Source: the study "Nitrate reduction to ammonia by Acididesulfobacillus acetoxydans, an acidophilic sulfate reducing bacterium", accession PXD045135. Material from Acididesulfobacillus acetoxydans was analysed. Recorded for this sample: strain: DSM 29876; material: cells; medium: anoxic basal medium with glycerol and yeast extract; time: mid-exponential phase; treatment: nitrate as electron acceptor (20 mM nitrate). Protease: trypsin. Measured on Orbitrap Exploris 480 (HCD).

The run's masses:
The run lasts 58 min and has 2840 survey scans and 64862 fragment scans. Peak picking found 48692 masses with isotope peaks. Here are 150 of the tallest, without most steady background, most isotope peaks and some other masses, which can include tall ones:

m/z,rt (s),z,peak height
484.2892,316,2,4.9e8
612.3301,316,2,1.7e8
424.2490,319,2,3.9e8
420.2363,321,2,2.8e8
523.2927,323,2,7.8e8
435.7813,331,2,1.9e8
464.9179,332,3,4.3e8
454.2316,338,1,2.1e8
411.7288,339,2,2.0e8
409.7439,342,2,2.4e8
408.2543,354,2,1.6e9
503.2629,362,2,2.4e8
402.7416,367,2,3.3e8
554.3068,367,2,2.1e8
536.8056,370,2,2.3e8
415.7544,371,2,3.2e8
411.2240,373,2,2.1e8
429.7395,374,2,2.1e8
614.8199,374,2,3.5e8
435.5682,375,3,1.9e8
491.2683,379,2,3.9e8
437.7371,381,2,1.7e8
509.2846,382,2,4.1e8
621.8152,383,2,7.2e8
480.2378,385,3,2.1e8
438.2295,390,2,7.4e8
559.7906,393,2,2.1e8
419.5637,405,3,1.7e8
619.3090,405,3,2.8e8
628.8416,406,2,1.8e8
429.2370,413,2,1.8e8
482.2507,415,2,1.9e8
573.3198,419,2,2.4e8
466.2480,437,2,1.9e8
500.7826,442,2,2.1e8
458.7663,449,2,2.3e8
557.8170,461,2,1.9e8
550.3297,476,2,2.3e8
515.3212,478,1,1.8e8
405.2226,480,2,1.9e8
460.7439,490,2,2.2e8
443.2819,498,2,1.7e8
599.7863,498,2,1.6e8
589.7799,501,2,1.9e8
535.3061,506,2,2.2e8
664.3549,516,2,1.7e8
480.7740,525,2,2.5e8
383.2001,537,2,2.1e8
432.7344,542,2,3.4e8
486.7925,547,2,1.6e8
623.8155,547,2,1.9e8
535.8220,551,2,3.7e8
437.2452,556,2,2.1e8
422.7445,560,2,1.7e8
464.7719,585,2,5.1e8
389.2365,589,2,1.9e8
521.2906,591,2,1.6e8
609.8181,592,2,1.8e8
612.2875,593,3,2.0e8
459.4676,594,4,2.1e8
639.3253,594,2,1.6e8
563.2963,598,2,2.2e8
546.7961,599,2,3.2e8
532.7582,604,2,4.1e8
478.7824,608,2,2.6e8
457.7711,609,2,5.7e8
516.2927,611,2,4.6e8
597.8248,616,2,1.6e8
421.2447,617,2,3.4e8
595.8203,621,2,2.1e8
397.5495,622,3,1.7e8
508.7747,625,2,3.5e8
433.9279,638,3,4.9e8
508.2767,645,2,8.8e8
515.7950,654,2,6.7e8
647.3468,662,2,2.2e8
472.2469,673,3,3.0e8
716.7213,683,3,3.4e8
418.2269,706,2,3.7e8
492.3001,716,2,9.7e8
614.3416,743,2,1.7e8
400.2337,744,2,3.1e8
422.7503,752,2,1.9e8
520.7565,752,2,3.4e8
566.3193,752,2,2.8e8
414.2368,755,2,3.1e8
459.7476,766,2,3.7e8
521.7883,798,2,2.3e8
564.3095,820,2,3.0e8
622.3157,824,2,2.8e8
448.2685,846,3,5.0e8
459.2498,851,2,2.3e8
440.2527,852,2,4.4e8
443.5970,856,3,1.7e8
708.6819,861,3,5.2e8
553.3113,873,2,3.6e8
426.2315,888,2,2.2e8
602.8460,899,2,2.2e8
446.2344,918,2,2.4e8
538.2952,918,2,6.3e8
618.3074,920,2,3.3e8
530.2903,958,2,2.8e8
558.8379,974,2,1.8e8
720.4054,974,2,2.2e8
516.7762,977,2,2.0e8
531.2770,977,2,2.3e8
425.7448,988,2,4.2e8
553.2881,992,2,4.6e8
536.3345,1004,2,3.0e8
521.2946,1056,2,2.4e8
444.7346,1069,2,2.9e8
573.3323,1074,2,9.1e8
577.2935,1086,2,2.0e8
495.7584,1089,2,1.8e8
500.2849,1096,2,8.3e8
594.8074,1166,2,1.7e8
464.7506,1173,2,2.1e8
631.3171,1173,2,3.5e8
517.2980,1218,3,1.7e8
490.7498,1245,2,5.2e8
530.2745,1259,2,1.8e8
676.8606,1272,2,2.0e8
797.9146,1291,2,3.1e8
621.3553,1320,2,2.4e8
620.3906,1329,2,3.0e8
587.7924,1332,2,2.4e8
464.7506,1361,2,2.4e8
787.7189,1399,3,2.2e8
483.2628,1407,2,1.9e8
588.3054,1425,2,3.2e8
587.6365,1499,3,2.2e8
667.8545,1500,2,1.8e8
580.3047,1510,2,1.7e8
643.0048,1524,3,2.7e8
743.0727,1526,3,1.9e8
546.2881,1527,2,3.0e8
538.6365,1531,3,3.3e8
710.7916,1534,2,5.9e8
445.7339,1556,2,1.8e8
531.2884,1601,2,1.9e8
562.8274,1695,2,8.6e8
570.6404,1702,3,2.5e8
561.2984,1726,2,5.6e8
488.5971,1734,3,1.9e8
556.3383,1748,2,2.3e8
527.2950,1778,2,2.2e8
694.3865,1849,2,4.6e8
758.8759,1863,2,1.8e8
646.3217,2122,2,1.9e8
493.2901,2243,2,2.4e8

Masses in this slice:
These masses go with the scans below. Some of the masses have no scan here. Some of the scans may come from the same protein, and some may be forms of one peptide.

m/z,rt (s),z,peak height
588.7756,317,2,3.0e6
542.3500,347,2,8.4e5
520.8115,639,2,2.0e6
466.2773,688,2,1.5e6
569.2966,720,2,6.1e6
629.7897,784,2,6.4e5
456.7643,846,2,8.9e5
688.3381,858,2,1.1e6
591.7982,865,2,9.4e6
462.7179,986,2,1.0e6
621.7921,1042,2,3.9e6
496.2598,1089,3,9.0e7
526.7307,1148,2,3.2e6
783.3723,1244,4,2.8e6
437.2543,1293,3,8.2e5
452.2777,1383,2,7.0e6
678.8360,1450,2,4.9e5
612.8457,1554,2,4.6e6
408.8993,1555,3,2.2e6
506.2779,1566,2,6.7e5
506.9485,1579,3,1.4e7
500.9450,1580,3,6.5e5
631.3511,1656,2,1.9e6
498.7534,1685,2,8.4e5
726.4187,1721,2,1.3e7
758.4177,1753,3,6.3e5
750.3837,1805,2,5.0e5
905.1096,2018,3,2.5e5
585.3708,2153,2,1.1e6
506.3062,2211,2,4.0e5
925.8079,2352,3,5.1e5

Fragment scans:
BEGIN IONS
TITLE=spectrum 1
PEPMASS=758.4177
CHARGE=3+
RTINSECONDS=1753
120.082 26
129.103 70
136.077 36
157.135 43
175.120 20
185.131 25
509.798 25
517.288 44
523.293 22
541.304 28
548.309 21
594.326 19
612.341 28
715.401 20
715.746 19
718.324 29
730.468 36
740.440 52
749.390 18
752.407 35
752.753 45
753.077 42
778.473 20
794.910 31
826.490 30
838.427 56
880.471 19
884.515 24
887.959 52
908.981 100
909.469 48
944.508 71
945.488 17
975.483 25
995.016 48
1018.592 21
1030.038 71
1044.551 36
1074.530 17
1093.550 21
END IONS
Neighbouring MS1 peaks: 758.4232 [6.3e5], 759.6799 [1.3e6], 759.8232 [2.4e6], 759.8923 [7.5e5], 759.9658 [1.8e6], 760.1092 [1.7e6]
Likeliest peptide: EGYRPDYVLLLQPTSPLRR 70%
Peak identities:
imm(Y): 136.077
y1: 175.120
b6: 718.324
precursor-H2O+++: 752.407
precursor-NH3+++: 752.753
y13++: 778.473
y7: 826.490
y15++: 884.515
b9: 1093.550

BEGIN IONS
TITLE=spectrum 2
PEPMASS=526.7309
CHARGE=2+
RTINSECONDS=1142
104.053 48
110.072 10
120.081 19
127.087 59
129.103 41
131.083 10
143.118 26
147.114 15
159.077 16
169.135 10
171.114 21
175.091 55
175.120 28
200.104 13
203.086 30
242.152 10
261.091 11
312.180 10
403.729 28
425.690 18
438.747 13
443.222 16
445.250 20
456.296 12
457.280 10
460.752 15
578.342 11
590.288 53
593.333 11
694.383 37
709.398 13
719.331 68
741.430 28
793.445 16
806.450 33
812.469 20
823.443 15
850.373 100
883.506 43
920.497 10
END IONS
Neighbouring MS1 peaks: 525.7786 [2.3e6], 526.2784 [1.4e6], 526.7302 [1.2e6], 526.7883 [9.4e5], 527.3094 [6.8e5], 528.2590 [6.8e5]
Likeliest peptide: AMMEFMHR 99%
Peak identities:
imm(M): 104.053
imm(H): 110.072
imm(F): 120.081
a2: 175.091
y1: 175.120
b2: 203.086
internal-ME: 261.091
y2: 312.180
y6++: 425.690
y3: 443.222
y4: 590.288
y5: 719.331
y6: 850.373
Probably mixed in: AVAAGDILAPR, 2+, precursor 527.31. Ions: b2 171.114, b3 242.152, y4 456.296, y7 741.430, y8 812.469, y9 883.506

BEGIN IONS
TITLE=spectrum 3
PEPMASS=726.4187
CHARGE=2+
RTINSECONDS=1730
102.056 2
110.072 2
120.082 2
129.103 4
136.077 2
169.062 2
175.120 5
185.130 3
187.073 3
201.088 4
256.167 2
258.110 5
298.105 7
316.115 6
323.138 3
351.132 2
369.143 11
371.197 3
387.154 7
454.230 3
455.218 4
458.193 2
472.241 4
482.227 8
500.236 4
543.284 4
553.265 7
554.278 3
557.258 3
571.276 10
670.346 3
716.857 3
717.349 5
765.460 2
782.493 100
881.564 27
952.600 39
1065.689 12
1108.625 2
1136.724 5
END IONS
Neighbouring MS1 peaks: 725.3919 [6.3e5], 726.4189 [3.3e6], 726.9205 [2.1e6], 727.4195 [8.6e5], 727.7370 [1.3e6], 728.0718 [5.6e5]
Likeliest peptide: EGEALAVPVIQAVR 99%
Peak identities:
a1: 102.056
b2-H2O: 169.062
y1: 175.120
internal-AL: 185.130
b2: 187.073
internal-EA: 201.088
internal-ALA: 256.167
internal-GEA: 258.110
b3-H2O: 298.105
b3: 316.115
b4-H2O: 369.143
internal-GEAL: 371.197
b4: 387.154
a5: 472.241
b5-H2O: 482.227
b5: 500.236
a6: 543.284
b6-H2O: 553.265
b6: 571.276
b7: 670.346
y7-NH3: 765.460
y7: 782.493
y8: 881.564
y9: 952.600
y10: 1065.689
y11: 1136.724

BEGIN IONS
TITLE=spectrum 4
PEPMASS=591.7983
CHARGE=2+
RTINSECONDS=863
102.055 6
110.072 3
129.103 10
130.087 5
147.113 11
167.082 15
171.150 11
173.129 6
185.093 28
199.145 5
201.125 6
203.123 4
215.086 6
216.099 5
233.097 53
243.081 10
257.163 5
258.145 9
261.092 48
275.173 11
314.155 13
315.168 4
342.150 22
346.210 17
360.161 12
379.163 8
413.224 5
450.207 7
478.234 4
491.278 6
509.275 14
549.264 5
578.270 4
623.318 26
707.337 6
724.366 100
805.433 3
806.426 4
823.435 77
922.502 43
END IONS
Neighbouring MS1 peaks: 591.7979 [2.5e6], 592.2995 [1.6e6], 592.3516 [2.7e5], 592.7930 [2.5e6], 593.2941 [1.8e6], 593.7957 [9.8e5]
Likeliest peptide: EMVVTNYAQK 99%
Peak identities:
a1: 102.055
y1-H2O: 129.103
y1-NH3: 130.087
y1: 147.113
internal-VV-CO: 171.150
internal-VT-CO: 173.129
internal-VV: 199.145
internal-VT: 201.125
internal-TN: 216.099
a2: 233.097
b2-H2O: 243.081
y2-H2O: 257.163
y2-NH3: 258.145
b2: 261.092
y2: 275.173
internal-VTN: 315.168
b3-H2O: 342.150
y3: 346.210
b3: 360.161
internal-TNY: 379.163
internal-VTNY: 478.234
y4: 509.275
y5: 623.318
y6-NH3: 707.337
y6: 724.366
y7: 823.435
y8: 922.502

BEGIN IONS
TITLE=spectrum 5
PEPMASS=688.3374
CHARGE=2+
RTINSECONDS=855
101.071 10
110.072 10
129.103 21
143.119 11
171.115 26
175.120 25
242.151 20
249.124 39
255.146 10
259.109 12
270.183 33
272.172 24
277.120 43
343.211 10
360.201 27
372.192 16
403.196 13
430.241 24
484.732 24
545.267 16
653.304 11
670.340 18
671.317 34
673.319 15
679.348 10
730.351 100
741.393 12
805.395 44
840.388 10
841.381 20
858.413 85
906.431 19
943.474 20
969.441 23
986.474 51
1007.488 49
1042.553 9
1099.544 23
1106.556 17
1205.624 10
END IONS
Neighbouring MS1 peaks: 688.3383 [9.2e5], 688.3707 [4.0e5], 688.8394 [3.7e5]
Likeliest peptide: EFLQQGQDSAPR 99%
Peak identities:
imm(Q): 101.071
y1: 175.120
internal-LQ: 242.151
a2: 249.124
y2-NH3: 255.146
b2-H2O: 259.109
y2: 272.172
b2: 277.120
y3: 343.211
b3-H2O: 372.192
y4: 430.241
y9-H2O++: 484.732
y5: 545.267
y6: 673.319
y7: 730.351
y8-H2O: 840.388
y8-NH3: 841.381
y8: 858.413
y9-NH3: 969.441
y9: 986.474
y10: 1099.544
Probably mixed in: AVVVTTPEM[Oxidation]SAVR, 2+, precursor 688.37. Ions: b2 171.115, b3 270.183, y7 805.395, y9 1007.488, y10 1106.556, y11 1205.624

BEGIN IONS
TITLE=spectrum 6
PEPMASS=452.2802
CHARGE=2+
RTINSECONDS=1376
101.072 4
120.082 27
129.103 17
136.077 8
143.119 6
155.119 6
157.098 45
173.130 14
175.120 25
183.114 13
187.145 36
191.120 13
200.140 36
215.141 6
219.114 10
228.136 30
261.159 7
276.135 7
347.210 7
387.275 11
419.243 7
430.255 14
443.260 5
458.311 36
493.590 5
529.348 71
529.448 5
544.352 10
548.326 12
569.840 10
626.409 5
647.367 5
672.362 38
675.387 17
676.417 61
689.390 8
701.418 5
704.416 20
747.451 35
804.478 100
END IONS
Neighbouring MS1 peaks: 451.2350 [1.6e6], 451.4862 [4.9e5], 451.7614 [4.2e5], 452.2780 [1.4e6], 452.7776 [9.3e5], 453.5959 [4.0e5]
Likeliest peptide: VGAFAAIVR 90%
Peak identities:
imm(F): 120.082
a2: 129.103
b2: 157.098
y1: 175.120
internal-AF-CO: 191.120
a3: 200.140
internal-AF: 219.114
b3: 228.136
internal-GAF: 276.135
y3: 387.275
y4: 458.311
y5: 529.348
y6: 676.417
y7: 747.451
y8: 804.478

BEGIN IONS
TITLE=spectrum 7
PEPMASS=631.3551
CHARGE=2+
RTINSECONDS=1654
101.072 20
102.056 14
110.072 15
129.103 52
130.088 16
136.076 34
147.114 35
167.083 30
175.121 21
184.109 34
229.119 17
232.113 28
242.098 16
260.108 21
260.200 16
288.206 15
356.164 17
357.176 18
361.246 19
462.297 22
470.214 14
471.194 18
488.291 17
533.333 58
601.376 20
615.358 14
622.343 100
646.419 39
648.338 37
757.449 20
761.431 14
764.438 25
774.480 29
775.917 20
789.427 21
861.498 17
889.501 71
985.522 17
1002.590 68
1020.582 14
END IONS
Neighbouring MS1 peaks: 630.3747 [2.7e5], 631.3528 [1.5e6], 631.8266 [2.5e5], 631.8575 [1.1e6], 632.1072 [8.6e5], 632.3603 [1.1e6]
Likeliest peptide: QMLDQIATTLK 90%
Peak identities:
a1: 101.072
y1-H2O: 129.103
y1-NH3: 130.088
y1: 147.114
internal-LD: 229.119
a2: 232.113
b2-H2O: 242.098
b2: 260.108
y2: 260.200
b3-NH3: 356.164
y3: 361.246
y4: 462.297
b4-H2O: 470.214
b4-NH3: 471.194
y5: 533.333
precursor-H2O++: 622.343
y6: 646.419
y7-NH3: 757.449
y7: 774.480
y8: 889.501
y9: 1002.590

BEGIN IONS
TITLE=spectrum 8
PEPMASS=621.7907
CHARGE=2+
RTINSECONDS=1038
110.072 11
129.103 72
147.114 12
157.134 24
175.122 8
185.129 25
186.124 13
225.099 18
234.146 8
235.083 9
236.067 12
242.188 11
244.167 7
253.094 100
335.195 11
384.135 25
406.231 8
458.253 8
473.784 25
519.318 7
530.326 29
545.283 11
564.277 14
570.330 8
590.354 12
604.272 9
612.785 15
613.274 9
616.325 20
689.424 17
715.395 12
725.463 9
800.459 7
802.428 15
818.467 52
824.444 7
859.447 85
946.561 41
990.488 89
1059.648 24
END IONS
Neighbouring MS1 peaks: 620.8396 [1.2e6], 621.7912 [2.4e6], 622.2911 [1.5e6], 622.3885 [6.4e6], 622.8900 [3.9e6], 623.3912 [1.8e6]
Likeliest peptide: DHMGSVASPWR 99%
Peak identities:
imm(H): 110.072
y1: 175.122
a2: 225.099
b2-H2O: 235.083
b2: 253.094
b3: 384.135
y3: 458.253
y4: 545.283
y10++: 564.277
precursor-H2O++: 612.785
precursor-NH3++: 613.274
y5: 616.325
y6: 715.395
y7: 802.428
y8: 859.447
y9: 990.488
Probably mixed in: AIIKEVALATSK, 2+, precursor 622.39. Ions: y1 147.114, b2 185.129, y2 234.146, y3 335.195, y4 406.231, y5 519.318, y6 590.354, y7 689.424, b7 725.463, y8 818.467, y9 946.561, y10 1059.648

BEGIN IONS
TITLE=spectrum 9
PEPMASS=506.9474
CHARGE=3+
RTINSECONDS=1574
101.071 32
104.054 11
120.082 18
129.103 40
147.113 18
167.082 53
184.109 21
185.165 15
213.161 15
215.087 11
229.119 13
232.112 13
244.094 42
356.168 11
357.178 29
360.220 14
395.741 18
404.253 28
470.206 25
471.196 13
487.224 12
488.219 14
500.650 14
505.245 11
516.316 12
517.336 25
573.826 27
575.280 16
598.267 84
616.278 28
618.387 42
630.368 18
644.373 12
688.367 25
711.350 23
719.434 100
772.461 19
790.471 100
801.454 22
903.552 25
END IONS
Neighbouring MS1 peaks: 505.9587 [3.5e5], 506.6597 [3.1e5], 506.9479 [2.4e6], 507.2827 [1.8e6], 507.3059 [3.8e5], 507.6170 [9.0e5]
Compared with scan 7, this peptide measures about 257.12 Da heavier. The peaks in common include that scan's y1. Moved by the same mass: scan 7's y2 to 517.336 (y4 here), y4 to 719.434 (y6 here), y5 to 790.471 (y7 here), y6 to 903.552 (y8 here).
Likeliest peptide: QMLDQIATTLKEK 99%
Peak identities:
a1: 101.071
imm(M): 104.054
y1-H2O: 129.103
y1: 147.113
internal-LD: 229.119
a2: 232.112
internal-DQ: 244.094
b3-NH3: 356.168
internal-LDQ: 357.178
y6++: 360.220
y7++: 395.741
y3: 404.253
b4-H2O: 470.206
b4-NH3: 471.196
b4: 488.219
y9++: 516.316
y4: 517.336
y10++: 573.826
b5-H2O: 598.267
b5: 616.278
y5: 618.387
y11++: 630.368
b6-H2O: 711.350
y6: 719.434
y7-H2O: 772.461
y7: 790.471
y8: 903.552

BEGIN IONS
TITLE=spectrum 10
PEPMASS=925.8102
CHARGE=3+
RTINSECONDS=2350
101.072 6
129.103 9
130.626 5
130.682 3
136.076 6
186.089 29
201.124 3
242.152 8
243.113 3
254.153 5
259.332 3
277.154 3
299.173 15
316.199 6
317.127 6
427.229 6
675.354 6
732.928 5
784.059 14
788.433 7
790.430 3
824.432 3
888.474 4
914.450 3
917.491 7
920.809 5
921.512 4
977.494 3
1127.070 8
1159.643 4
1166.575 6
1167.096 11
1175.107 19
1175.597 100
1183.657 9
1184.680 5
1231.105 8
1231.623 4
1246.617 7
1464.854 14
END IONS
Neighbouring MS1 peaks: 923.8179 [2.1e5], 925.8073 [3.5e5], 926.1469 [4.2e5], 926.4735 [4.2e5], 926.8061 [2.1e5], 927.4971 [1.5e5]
Likeliest peptide: ANLQPPTTFAEFEKDAQVLTNAQNK 60%
Peak identities:
imm(Q): 101.072
y1-H2O: 129.103
b2: 186.089
b3: 299.173
b4: 427.229
y6: 675.354
y7: 788.433
y21-NH3++: 1166.575
y21++: 1175.107

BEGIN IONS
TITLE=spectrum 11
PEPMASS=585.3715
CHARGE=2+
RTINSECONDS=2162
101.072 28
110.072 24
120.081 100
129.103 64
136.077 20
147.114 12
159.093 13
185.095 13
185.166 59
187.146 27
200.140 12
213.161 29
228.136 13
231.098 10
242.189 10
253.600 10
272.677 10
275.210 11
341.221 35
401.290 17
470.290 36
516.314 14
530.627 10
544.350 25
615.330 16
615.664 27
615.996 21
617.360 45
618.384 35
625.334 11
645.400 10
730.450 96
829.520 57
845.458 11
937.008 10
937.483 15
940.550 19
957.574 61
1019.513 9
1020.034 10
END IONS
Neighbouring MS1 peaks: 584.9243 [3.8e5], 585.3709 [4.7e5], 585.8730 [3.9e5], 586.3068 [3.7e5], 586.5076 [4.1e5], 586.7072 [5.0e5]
Likeliest peptide: LVQVITDLLR 99%
Peak identities:
imm(Q): 101.072
a2: 185.166
internal-VQ-CO: 200.140
b2: 213.161
internal-VQ: 228.136
b3: 341.221
y3: 401.290
y8-H2O++: 470.290
y4: 516.314
y5: 617.360
y6: 730.450
y7: 829.520
y8-NH3: 940.550
y8: 957.574

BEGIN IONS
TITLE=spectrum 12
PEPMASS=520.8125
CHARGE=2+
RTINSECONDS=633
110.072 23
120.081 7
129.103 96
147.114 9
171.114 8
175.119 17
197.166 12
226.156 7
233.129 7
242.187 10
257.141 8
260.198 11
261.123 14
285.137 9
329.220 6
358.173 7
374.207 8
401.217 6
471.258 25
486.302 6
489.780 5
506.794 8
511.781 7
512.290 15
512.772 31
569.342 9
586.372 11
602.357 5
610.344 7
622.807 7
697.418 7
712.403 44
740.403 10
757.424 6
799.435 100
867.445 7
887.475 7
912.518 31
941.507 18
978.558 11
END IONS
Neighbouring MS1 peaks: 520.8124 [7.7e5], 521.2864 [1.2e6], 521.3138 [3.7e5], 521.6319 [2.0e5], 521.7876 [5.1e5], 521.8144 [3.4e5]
Likeliest peptide: KISPETLPR 99%
Peak identities:
y1: 175.119
b2: 242.187
b3: 329.220
y4: 486.302
y6: 712.403
y7: 799.435
y8: 912.518

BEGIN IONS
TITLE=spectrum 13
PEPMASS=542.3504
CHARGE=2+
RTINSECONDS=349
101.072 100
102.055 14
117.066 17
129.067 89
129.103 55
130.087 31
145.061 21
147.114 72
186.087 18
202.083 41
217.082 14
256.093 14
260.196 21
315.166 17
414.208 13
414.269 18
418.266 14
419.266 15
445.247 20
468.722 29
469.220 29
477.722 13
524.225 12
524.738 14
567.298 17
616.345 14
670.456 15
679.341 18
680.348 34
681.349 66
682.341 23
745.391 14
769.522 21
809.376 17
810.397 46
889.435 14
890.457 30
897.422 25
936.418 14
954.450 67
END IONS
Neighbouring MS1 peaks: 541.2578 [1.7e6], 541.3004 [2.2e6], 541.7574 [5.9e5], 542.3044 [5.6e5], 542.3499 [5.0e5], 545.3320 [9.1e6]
Likeliest peptide: SNIVKKPLGK 99%
Peak identities:
y1-H2O: 129.103
y1-NH3: 130.087
y1: 147.114
b2: 202.083
b3: 315.166
y4: 414.269
y6: 670.456
y7: 769.522

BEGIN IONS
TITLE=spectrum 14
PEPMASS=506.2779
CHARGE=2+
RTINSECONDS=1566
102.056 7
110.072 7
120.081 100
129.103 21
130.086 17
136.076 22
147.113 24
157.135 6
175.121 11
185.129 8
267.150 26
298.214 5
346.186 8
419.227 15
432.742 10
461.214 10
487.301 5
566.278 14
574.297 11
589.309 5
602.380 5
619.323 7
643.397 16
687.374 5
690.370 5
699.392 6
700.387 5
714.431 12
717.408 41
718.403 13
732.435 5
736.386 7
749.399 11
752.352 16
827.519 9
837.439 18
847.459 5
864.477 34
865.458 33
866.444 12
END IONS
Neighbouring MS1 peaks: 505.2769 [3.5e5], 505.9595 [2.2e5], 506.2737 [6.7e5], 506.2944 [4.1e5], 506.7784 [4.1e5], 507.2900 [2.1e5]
Likeliest peptide: FFDRWLK 99%
Peak identities:
imm(F): 120.081
y1-H2O: 129.103
y1-NH3: 130.086
y1: 147.113
a2: 267.150
y6++: 432.742
b4: 566.278
y4: 602.380
y5-H2O: 699.392
y5-NH3: 700.387
y5: 717.408
b5: 752.352
y6: 864.477
Probably mixed in: IALAGVAGLAR, 2+, precursor 506.32. Ions: y1 175.121, b2 185.129, b3 298.214, y5 487.301, y8 714.431, y9 827.519

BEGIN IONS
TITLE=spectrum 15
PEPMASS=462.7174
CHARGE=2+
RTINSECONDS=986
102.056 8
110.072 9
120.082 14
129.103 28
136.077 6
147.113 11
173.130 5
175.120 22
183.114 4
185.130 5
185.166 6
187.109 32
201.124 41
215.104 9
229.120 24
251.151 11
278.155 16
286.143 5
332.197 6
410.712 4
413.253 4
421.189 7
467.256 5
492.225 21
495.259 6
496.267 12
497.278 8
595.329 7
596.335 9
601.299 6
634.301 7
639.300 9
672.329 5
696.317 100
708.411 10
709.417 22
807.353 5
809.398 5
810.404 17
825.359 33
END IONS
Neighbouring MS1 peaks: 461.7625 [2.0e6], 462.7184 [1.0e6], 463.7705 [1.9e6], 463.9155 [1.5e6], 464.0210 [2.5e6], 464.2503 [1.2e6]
Likeliest peptide: VEGFAMDR 99%
Peak identities:
imm(E): 102.056
imm(F): 120.082
y1: 175.120
a2: 201.124
b2: 229.120
b3: 286.143
y3: 421.189
y4: 492.225
y5: 639.300
y6: 696.317
y7-H2O: 807.353
y7: 825.359

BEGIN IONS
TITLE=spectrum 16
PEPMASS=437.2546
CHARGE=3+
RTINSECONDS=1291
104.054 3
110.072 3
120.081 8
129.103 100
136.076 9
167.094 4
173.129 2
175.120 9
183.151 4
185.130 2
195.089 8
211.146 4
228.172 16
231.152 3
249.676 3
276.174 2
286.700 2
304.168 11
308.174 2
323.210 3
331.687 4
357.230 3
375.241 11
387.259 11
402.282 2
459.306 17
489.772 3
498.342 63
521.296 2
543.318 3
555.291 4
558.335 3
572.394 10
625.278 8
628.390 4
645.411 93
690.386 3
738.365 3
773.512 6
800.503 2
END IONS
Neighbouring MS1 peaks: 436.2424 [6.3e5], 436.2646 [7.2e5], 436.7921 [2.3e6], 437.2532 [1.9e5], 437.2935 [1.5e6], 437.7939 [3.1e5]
Likeliest peptide: GHLAMDILGVKR 99%
Peak identities:
imm(M): 104.054
imm(H): 110.072
a2: 167.094
y1: 175.120
b2: 195.089
y5++: 286.700
b3: 308.174
y3: 402.282
y4: 459.306
y10++: 558.335
y5: 572.394
b6: 625.278
b7: 738.365
y7: 800.503

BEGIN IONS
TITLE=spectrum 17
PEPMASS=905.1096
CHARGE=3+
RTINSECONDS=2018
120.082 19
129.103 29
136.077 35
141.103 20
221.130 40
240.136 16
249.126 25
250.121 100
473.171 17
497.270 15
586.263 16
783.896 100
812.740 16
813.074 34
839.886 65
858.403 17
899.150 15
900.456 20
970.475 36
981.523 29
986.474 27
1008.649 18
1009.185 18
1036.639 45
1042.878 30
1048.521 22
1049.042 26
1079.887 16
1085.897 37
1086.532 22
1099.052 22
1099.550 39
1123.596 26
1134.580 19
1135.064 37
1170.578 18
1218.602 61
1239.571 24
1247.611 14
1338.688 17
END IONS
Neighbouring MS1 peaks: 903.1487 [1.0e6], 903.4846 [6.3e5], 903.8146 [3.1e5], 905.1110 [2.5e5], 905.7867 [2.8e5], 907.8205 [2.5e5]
Against scan 5, the neutral mass is about 1337.65 Da heavier. Recurring here: scan 5's y8, y9 and y10.
Likeliest peptide: NYPAATGVYSWKEFLQQGQDSAPR 90%
Peak identities:
imm(F): 120.082
imm(Y): 136.077
internal-PAA: 240.136
a2: 250.121
y22+++: 812.740
y22+++ M+1: 813.074
y8: 858.403
y16++: 970.475
y9: 986.474
y18++: 1048.521
y19++: 1099.052
y10: 1099.550
y20++: 1134.580
y22++: 1218.602

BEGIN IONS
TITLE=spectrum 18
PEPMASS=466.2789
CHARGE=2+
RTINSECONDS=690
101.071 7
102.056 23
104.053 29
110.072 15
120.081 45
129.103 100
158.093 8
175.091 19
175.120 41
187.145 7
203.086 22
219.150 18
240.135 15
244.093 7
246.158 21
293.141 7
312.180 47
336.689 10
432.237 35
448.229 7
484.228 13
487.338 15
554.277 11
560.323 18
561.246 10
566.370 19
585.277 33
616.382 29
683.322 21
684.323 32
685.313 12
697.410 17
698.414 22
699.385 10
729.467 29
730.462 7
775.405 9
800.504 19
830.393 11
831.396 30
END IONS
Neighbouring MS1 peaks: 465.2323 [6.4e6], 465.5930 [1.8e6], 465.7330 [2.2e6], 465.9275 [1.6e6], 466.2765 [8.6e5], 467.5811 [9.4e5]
Likeliest peptide: MALEAIRK 99%
Peak identities:
imm(E): 102.056
imm(M): 104.053
y1-H2O: 129.103
a2: 175.091
b2: 203.086
y4: 487.338
y5: 616.382
y6: 729.467
y7: 800.504
Probably mixed in: AGIKPVMITGDHR, 3+, precursor 465.59. Ions: y1 175.120, y2 312.180, y4 484.228, b6 566.370, y5 585.277, b7 697.410

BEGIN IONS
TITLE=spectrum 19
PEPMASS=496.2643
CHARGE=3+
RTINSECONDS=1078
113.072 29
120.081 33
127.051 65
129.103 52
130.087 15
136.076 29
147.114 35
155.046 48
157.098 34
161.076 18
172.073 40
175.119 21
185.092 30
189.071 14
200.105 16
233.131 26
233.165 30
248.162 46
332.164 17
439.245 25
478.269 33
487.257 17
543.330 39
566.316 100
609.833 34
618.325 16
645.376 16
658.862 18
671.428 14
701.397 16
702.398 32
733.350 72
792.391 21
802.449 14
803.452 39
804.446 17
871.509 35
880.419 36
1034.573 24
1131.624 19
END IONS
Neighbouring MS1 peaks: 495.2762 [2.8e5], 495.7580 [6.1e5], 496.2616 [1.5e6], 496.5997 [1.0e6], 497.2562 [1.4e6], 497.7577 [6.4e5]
Likeliest peptide: GNPSPYAEKPWLK 99%
Peak identities:
y1-H2O: 129.103
y1-NH3: 130.087
imm(Y): 136.076
y1: 147.114
b2-NH3: 155.046
b2: 172.073
internal-PYA: 332.164
y11+++: 439.245
y4: 543.330
y9++: 566.316
y10++: 609.833
y5: 671.428
y7: 871.509
y8: 1034.573
y9: 1131.624

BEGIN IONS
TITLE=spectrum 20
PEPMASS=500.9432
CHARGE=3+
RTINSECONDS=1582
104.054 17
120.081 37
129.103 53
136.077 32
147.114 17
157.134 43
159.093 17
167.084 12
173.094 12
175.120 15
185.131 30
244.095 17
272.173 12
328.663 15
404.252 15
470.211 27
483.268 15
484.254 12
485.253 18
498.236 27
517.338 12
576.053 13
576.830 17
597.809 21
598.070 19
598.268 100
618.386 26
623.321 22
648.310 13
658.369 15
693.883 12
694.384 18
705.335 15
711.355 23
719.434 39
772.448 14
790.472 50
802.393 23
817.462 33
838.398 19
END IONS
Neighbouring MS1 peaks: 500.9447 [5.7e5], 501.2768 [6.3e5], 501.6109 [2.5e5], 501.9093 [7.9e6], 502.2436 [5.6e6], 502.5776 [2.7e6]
Compared with scan 9, the neutral mass is about 18.01 Da lighter. The peaks in common include that scan's y1, y3, y4, y5, y6 and y7. Shifted by that mass: scan 9's b4 to 470.211, b5 to 598.268.
Likeliest peptide: QMLD[Dehydrated]QIATTLKEK 80%
Peak identities:
imm(M): 104.054
y1-H2O: 129.103
y1: 147.114
y3: 404.252
b4: 470.211
y4: 517.338
b5: 598.268
y5: 618.386
b6: 711.355
y6: 719.434
y7: 790.472

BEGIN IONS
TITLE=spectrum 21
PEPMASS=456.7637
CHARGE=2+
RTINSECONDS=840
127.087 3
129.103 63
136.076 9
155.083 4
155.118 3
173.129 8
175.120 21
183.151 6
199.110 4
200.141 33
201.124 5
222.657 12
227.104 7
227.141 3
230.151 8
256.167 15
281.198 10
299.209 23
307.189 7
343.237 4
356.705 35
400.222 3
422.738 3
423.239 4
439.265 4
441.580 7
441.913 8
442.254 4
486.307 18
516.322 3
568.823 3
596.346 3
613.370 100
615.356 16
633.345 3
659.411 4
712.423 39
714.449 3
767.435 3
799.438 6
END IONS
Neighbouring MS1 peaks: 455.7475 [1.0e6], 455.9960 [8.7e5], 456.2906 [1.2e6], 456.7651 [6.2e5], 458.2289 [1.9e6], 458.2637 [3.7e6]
Relative to scan 12, the neutral mass is about 128.10 Da lighter. Recurring here: scan 12's y1, y4 and y7. Shifted by that mass: scan 12's b3 to 201.124 (b2 here).
Likeliest peptide: ISPETLPR 98%
Peak identities:
a2: 173.129
y1: 175.120
b2: 201.124
y6++: 356.705
y7++: 400.222
y4: 486.307
y5: 615.356
y7: 799.438

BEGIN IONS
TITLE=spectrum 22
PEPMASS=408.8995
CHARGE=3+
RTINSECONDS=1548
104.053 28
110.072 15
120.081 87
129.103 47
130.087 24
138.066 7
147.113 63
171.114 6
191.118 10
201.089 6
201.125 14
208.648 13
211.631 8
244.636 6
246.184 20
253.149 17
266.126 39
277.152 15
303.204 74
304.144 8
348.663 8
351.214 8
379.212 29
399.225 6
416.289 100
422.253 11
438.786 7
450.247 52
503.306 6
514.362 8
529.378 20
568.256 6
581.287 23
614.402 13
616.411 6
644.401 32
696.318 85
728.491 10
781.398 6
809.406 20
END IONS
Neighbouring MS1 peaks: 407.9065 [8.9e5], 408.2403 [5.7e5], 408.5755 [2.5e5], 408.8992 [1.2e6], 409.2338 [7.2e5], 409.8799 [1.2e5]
Likeliest peptide: AGHLAMDILGVK 99%
Peak identities:
imm(M): 104.053
imm(H): 110.072
y1-H2O: 129.103
y1-NH3: 130.087
y1: 147.113
internal-LG: 171.114
y4++: 208.648
y2: 246.184
b3: 266.126
y3: 303.204
b7++: 348.663
a4: 351.214
b4: 379.212
internal-DILG: 399.225
y4: 416.289
a5: 422.253
b5: 450.247
y5: 529.378
b6: 581.287
y6: 644.401
b7: 696.318
b8: 809.406

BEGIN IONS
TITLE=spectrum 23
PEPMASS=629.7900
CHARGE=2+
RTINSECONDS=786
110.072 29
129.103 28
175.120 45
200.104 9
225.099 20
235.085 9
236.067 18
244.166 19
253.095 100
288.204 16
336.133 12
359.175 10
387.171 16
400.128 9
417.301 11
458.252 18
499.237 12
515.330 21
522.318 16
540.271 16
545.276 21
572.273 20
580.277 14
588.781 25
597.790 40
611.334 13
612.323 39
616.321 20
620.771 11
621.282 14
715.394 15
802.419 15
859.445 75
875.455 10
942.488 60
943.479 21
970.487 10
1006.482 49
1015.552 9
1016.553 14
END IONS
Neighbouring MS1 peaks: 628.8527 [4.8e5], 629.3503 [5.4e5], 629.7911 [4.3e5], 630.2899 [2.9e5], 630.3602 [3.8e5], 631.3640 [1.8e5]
Compared with scan 8, the neutral mass is about 16.00 Da heavier. The peaks in common include that scan's b2, y1, y3, y4, y5, y6, y7 and y8. Shifted by that mass, divided by the ion's charge: that scan's b3 to 400.128, y9 to 1006.482, y10++ to 572.273.
Likeliest peptide: DHM[Oxidation]GSVASPWR 99%
Peak identities:
imm(H): 110.072
y1: 175.120
a2: 225.099
b2-H2O: 235.085
b2: 253.095
b3-CH4SO: 336.133
b3: 400.128
y3: 458.252
y10-CH4SO++: 540.271
y4: 545.276
y10++: 572.273
precursor-CH4SO++: 597.790
y5: 616.321
precursor-H2O++: 620.771
precursor-NH3++: 621.282
y6: 715.394
y7: 802.419
y8: 859.445
y9: 1006.482

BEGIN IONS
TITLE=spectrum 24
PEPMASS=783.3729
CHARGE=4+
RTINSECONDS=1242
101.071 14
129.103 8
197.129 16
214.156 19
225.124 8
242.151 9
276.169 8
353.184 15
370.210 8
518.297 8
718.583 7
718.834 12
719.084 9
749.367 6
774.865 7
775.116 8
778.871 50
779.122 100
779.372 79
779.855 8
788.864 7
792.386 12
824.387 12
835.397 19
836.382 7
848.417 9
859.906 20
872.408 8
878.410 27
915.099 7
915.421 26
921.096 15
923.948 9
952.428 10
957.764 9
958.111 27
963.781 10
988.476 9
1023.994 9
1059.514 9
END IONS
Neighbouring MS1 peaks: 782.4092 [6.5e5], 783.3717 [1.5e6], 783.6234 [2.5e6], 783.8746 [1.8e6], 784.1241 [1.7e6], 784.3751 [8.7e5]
Likeliest peptide: QLQQEEEQAAEKAAAEREQDGTGDLETR 99%
Peak identities:
a1: 101.071
a2: 214.156
b2-NH3: 225.124
b2: 242.151
y2: 276.169
b3-NH3: 353.184
b3: 370.210
y4: 518.297
y21+++: 749.367
precursor-H2O++++: 778.871
precursor-NH3++++: 779.122
precursor-NH3++++ M+1: 779.372
y14-H2O++: 779.855
y14++: 788.864
y22+++: 792.386
y15++: 824.387
y23+++: 835.397
y8: 848.417
y16++: 859.906
y24+++: 878.410
y25+++: 921.096
y17++: 923.948
y26+++: 963.781
y18++: 988.476
y19++: 1023.994
y20++: 1059.514

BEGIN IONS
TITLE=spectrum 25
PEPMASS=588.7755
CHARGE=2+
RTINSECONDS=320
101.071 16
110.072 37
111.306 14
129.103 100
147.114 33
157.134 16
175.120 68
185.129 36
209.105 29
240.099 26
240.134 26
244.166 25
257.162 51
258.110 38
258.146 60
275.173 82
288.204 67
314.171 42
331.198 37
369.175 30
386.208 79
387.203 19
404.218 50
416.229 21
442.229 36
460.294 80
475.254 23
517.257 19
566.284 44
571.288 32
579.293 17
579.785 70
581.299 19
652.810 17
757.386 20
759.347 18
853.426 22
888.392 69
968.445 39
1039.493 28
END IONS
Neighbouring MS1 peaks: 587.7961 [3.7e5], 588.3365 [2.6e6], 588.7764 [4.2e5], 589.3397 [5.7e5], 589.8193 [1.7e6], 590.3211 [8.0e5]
Likeliest peptide: HADAGYTSAQR 90%
Peak identities:
imm(Q): 101.071
imm(H): 110.072
y1: 175.120
b2: 209.105
y8: 853.426
y9: 968.445
y10: 1039.493

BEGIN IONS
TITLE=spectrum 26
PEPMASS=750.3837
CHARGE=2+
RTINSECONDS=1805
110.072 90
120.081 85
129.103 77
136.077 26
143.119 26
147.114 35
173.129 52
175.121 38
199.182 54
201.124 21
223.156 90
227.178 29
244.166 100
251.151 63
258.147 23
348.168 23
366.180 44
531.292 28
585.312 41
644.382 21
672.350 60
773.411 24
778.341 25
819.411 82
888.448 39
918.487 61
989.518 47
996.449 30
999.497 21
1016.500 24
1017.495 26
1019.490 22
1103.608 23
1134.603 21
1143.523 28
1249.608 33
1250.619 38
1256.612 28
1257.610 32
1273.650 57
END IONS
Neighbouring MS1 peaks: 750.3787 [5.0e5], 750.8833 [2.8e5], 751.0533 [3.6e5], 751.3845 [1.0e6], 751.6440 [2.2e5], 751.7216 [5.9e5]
Likeliest peptide: HIDPDAEFAFLPK 99%
Peak identities:
imm(H): 110.072
imm(F): 120.081
y1-H2O: 129.103
y1: 147.114
a2: 223.156
y2: 244.166
b2: 251.151
b3-H2O: 348.168
b3: 366.180
b7: 778.341
b9: 996.449
y10: 1134.603
b10: 1143.523
y11: 1249.608
y11 M+1: 1250.619
b11: 1256.612
b11 M+1: 1257.610
Probably mixed in: ILSGLQDEIAGEVR, 2+, precursor 750.41. Ions: y1 175.121, b2 227.178, y5 531.292, y6 644.382, y8 888.448, y12 1273.650

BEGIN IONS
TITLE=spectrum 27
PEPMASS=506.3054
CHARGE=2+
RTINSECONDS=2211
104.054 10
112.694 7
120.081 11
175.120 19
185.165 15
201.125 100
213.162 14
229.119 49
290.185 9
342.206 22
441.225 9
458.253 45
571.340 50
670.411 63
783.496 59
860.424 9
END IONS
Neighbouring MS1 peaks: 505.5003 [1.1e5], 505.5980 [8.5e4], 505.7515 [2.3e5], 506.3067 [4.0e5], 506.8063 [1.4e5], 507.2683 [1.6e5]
Likeliest peptide: DILVIPWR 99%
Peak identities:
y1: 175.120
internal-LV-CO: 185.165
a2: 201.125
internal-LV: 213.162
b2: 229.119
b3: 342.206
y3-NH3: 441.225
y3: 458.253
y4: 571.340
y5: 670.411
y6: 783.496

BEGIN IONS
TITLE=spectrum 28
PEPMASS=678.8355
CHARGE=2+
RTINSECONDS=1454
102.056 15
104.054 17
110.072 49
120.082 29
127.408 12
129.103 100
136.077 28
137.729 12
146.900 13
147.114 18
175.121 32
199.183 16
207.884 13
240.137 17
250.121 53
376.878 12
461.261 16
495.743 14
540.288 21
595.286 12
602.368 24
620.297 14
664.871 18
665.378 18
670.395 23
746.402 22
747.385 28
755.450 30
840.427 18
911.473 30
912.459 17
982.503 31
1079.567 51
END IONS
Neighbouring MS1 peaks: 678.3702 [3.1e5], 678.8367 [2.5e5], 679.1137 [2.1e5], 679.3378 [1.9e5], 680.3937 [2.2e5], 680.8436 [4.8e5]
Likeliest peptide: NYPAATGVYSWK 90%
Peak identities:
y1-H2O: 129.103
imm(Y): 136.077
y1: 147.114
internal-PAA: 240.137
a2: 250.121
y10++: 540.288
y7: 840.427
y8: 911.473
y9: 982.503
y10: 1079.567

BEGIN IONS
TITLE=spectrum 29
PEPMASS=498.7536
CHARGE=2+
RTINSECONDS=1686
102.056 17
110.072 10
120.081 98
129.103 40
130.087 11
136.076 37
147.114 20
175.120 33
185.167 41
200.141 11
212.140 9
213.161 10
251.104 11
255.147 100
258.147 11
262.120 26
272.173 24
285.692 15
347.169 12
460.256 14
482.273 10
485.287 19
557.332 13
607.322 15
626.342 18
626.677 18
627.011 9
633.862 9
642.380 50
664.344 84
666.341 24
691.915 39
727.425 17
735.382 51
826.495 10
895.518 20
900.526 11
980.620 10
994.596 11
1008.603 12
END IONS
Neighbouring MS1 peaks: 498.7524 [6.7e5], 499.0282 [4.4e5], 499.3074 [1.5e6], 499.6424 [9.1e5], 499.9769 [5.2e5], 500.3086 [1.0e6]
Likeliest peptide: GGFAGFLGDR 99%
Peak identities:
imm(F): 120.081
y1: 175.120
b3: 262.120
y3: 347.169
y4: 460.256
y5: 607.322
y6: 664.344
y7: 735.382

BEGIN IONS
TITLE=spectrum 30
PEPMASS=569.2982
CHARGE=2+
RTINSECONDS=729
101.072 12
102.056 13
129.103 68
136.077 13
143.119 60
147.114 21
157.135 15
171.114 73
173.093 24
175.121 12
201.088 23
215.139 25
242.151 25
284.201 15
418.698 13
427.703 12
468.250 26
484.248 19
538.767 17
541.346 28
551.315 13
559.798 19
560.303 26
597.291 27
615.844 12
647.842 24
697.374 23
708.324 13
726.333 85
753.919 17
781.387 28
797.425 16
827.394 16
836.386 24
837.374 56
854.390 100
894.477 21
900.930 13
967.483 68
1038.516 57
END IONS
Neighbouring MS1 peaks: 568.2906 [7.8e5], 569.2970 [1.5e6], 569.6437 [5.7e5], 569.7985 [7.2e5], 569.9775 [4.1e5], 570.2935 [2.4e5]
Likeliest peptide: VAIQEESYAK 99%
Peak identities:
imm(Q): 101.072
imm(E): 102.056
y1-H2O: 129.103
imm(Y): 136.077
a2: 143.119
y1: 147.114
b2: 171.114
internal-IQ: 242.151
b3: 284.201
y7-H2O++: 418.698
y7++: 427.703
y4: 468.250
y8++: 484.248
y5: 597.291
y6-H2O: 708.324
y6: 726.333
y7-H2O: 836.386
y7-NH3: 837.374
y7: 854.390
y8: 967.483
y9: 1038.516

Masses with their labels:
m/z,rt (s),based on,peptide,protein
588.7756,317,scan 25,HADAGYTSAQR,Urocanate hydratase (A0A8S0XAP9)
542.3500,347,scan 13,SNIVKKPLGK,"FmdE, Molybdenum formylmethanofuran dehydrogenase operon protein (A0A8S0XBR2)"
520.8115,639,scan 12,KISPETLPR,Cytidylyltransferase (A0A8S0WI83)
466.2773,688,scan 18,MALEAIRK,AMP-dependent synthetase/ligase (A0A8S0WP26)
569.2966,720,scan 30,VAIQEESYAK,"ABC transporter, solute-binding protein (A0A8S0Y4U6)"
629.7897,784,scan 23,DHM[Oxidation]GSVASPWR,Urocanate hydratase (A0A8S0XAP9)
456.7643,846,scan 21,ISPETLPR,Cytidylyltransferase (A0A8S0WI83)
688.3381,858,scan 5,EFLQQGQDSAPR,AMP-dependent synthetase/ligase (A0A8S0WP26)
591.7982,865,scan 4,EMVVTNYAQK,"FmdE, Molybdenum formylmethanofuran dehydrogenase operon protein (A0A8S0XBR2)"
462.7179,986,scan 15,VEGFAMDR,Cytidylyltransferase (A0A8S0WI83)
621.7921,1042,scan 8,DHMGSVASPWR,Urocanate hydratase (A0A8S0XAP9)
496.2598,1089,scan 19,GNPSPYAEKPWLK,AMP-dependent synthetase/ligase (A0A8S0WP26)
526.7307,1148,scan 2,AMMEFMHR,Urocanate hydratase (A0A8S0XAP9)
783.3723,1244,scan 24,QLQQEEEQAAEKAAAEREQDGTGDLETR,AMP-dependent synthetase/ligase (A0A8S0WP26)
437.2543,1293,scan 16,GHLAMDILGVKR,"FmdE, Molybdenum formylmethanofuran dehydrogenase operon protein (A0A8S0XBR2)"
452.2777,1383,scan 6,VGAFAAIVR,rplF
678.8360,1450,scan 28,NYPAATGVYSWK,AMP-dependent synthetase/ligase (A0A8S0WP26)
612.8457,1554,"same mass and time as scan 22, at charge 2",AGHLAMDILGVK,"FmdE, Molybdenum formylmethanofuran dehydrogenase operon protein (A0A8S0XBR2)"
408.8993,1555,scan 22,AGHLAMDILGVK,"FmdE, Molybdenum formylmethanofuran dehydrogenase operon protein (A0A8S0XBR2)"
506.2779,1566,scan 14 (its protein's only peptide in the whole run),FFDRWLK,Alpha/Beta hydrolase fold (A0A8S0X668) (rests on one peptide)
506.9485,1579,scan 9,QMLDQIATTLKEK,"ABC transporter, solute-binding protein (A0A8S0Y4U6)"
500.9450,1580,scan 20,QMLD[Dehydrated]QIATTLKEK (uncertain),"ABC transporter, solute-binding protein (A0A8S0Y4U6), if the peptide is right"
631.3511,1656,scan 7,QMLDQIATTLK,"ABC transporter, solute-binding protein (A0A8S0Y4U6)"
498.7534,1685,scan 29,GGFAGFLGDR,"Sporulation protein, YlmC/YmxH family (A0A8S0XCJ3)"
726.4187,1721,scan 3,EGEALAVPVIQAVR,4Fe-4S binding domain protein (A0A8S0VW55)
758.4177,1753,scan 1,EGYRPDYVLLLQPTSPLRR (uncertain),"Cytidylyltransferase (A0A8S0WI83), if the peptide is right"
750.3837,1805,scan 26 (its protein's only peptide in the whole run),HIDPDAEFAFLPK,Chromate resistance exported protein (A0A8S0XDD4) (rests on one peptide)
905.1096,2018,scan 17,NYPAATGVYSWKEFLQQGQDSAPR,AMP-dependent synthetase/ligase (A0A8S0WP26)
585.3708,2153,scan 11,LVQVITDLLR,Urocanate hydratase (A0A8S0XAP9)
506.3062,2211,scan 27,DILVIPWR,"Sporulation protein, YlmC/YmxH family (A0A8S0XCJ3)"
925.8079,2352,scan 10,ANLQPPTTFAEFEKDAQVLTNAQNK (uncertain),"ABC transporter, solute-binding protein (A0A8S0Y4U6), if the peptide is right"

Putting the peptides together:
- Scans 2, 8, 11, 23 and 25: 4 peptides of Urocanate hydratase (DEACI_0868, A0A8S0XAP9). These scans cover residues 279-286, 391-400, 413-423 and 501-511 of its 521 residues.
- Scans 4, 13, 16 and 22: 4 peptides of FmdE, Molybdenum formylmethanofuran dehydrogenase operon protein (DEACI_1467, A0A8S0XBR2). These scans cover residues 35-47, 84-93 and 185-194 of its 215 residues.
- Scans 5, 17, 18, 19, 24 and 28: 6 peptides of AMP-dependent synthetase/ligase (DEACI_1579, A0A8S0WP26). These scans cover residues 17-29, 196-219, 307-314 and 568-595 of its 604 residues.
- Scans 7, 9 and 30: 3 peptides of ABC transporter, solute-binding protein (DEACI_0476, A0A8S0Y4U6). These scans cover residues 386-395 and 427-439 of its 439 residues. Scans 10 and 20 may belong here too.
- Scans 12, 15 and 21: 3 peptides of Cytidylyltransferase (DEACI_2066, A0A8S0WI83). These scans cover residues 250-257 and 279-287 of its 289 residues. Scan 1 may belong here too.
- Scans 27 and 29: 2 peptides of Sporulation protein, YlmC/YmxH family (DEACI_0971, A0A8S0XCJ3). These scans cover residues 53-62 and 65-72 of its 104 residues.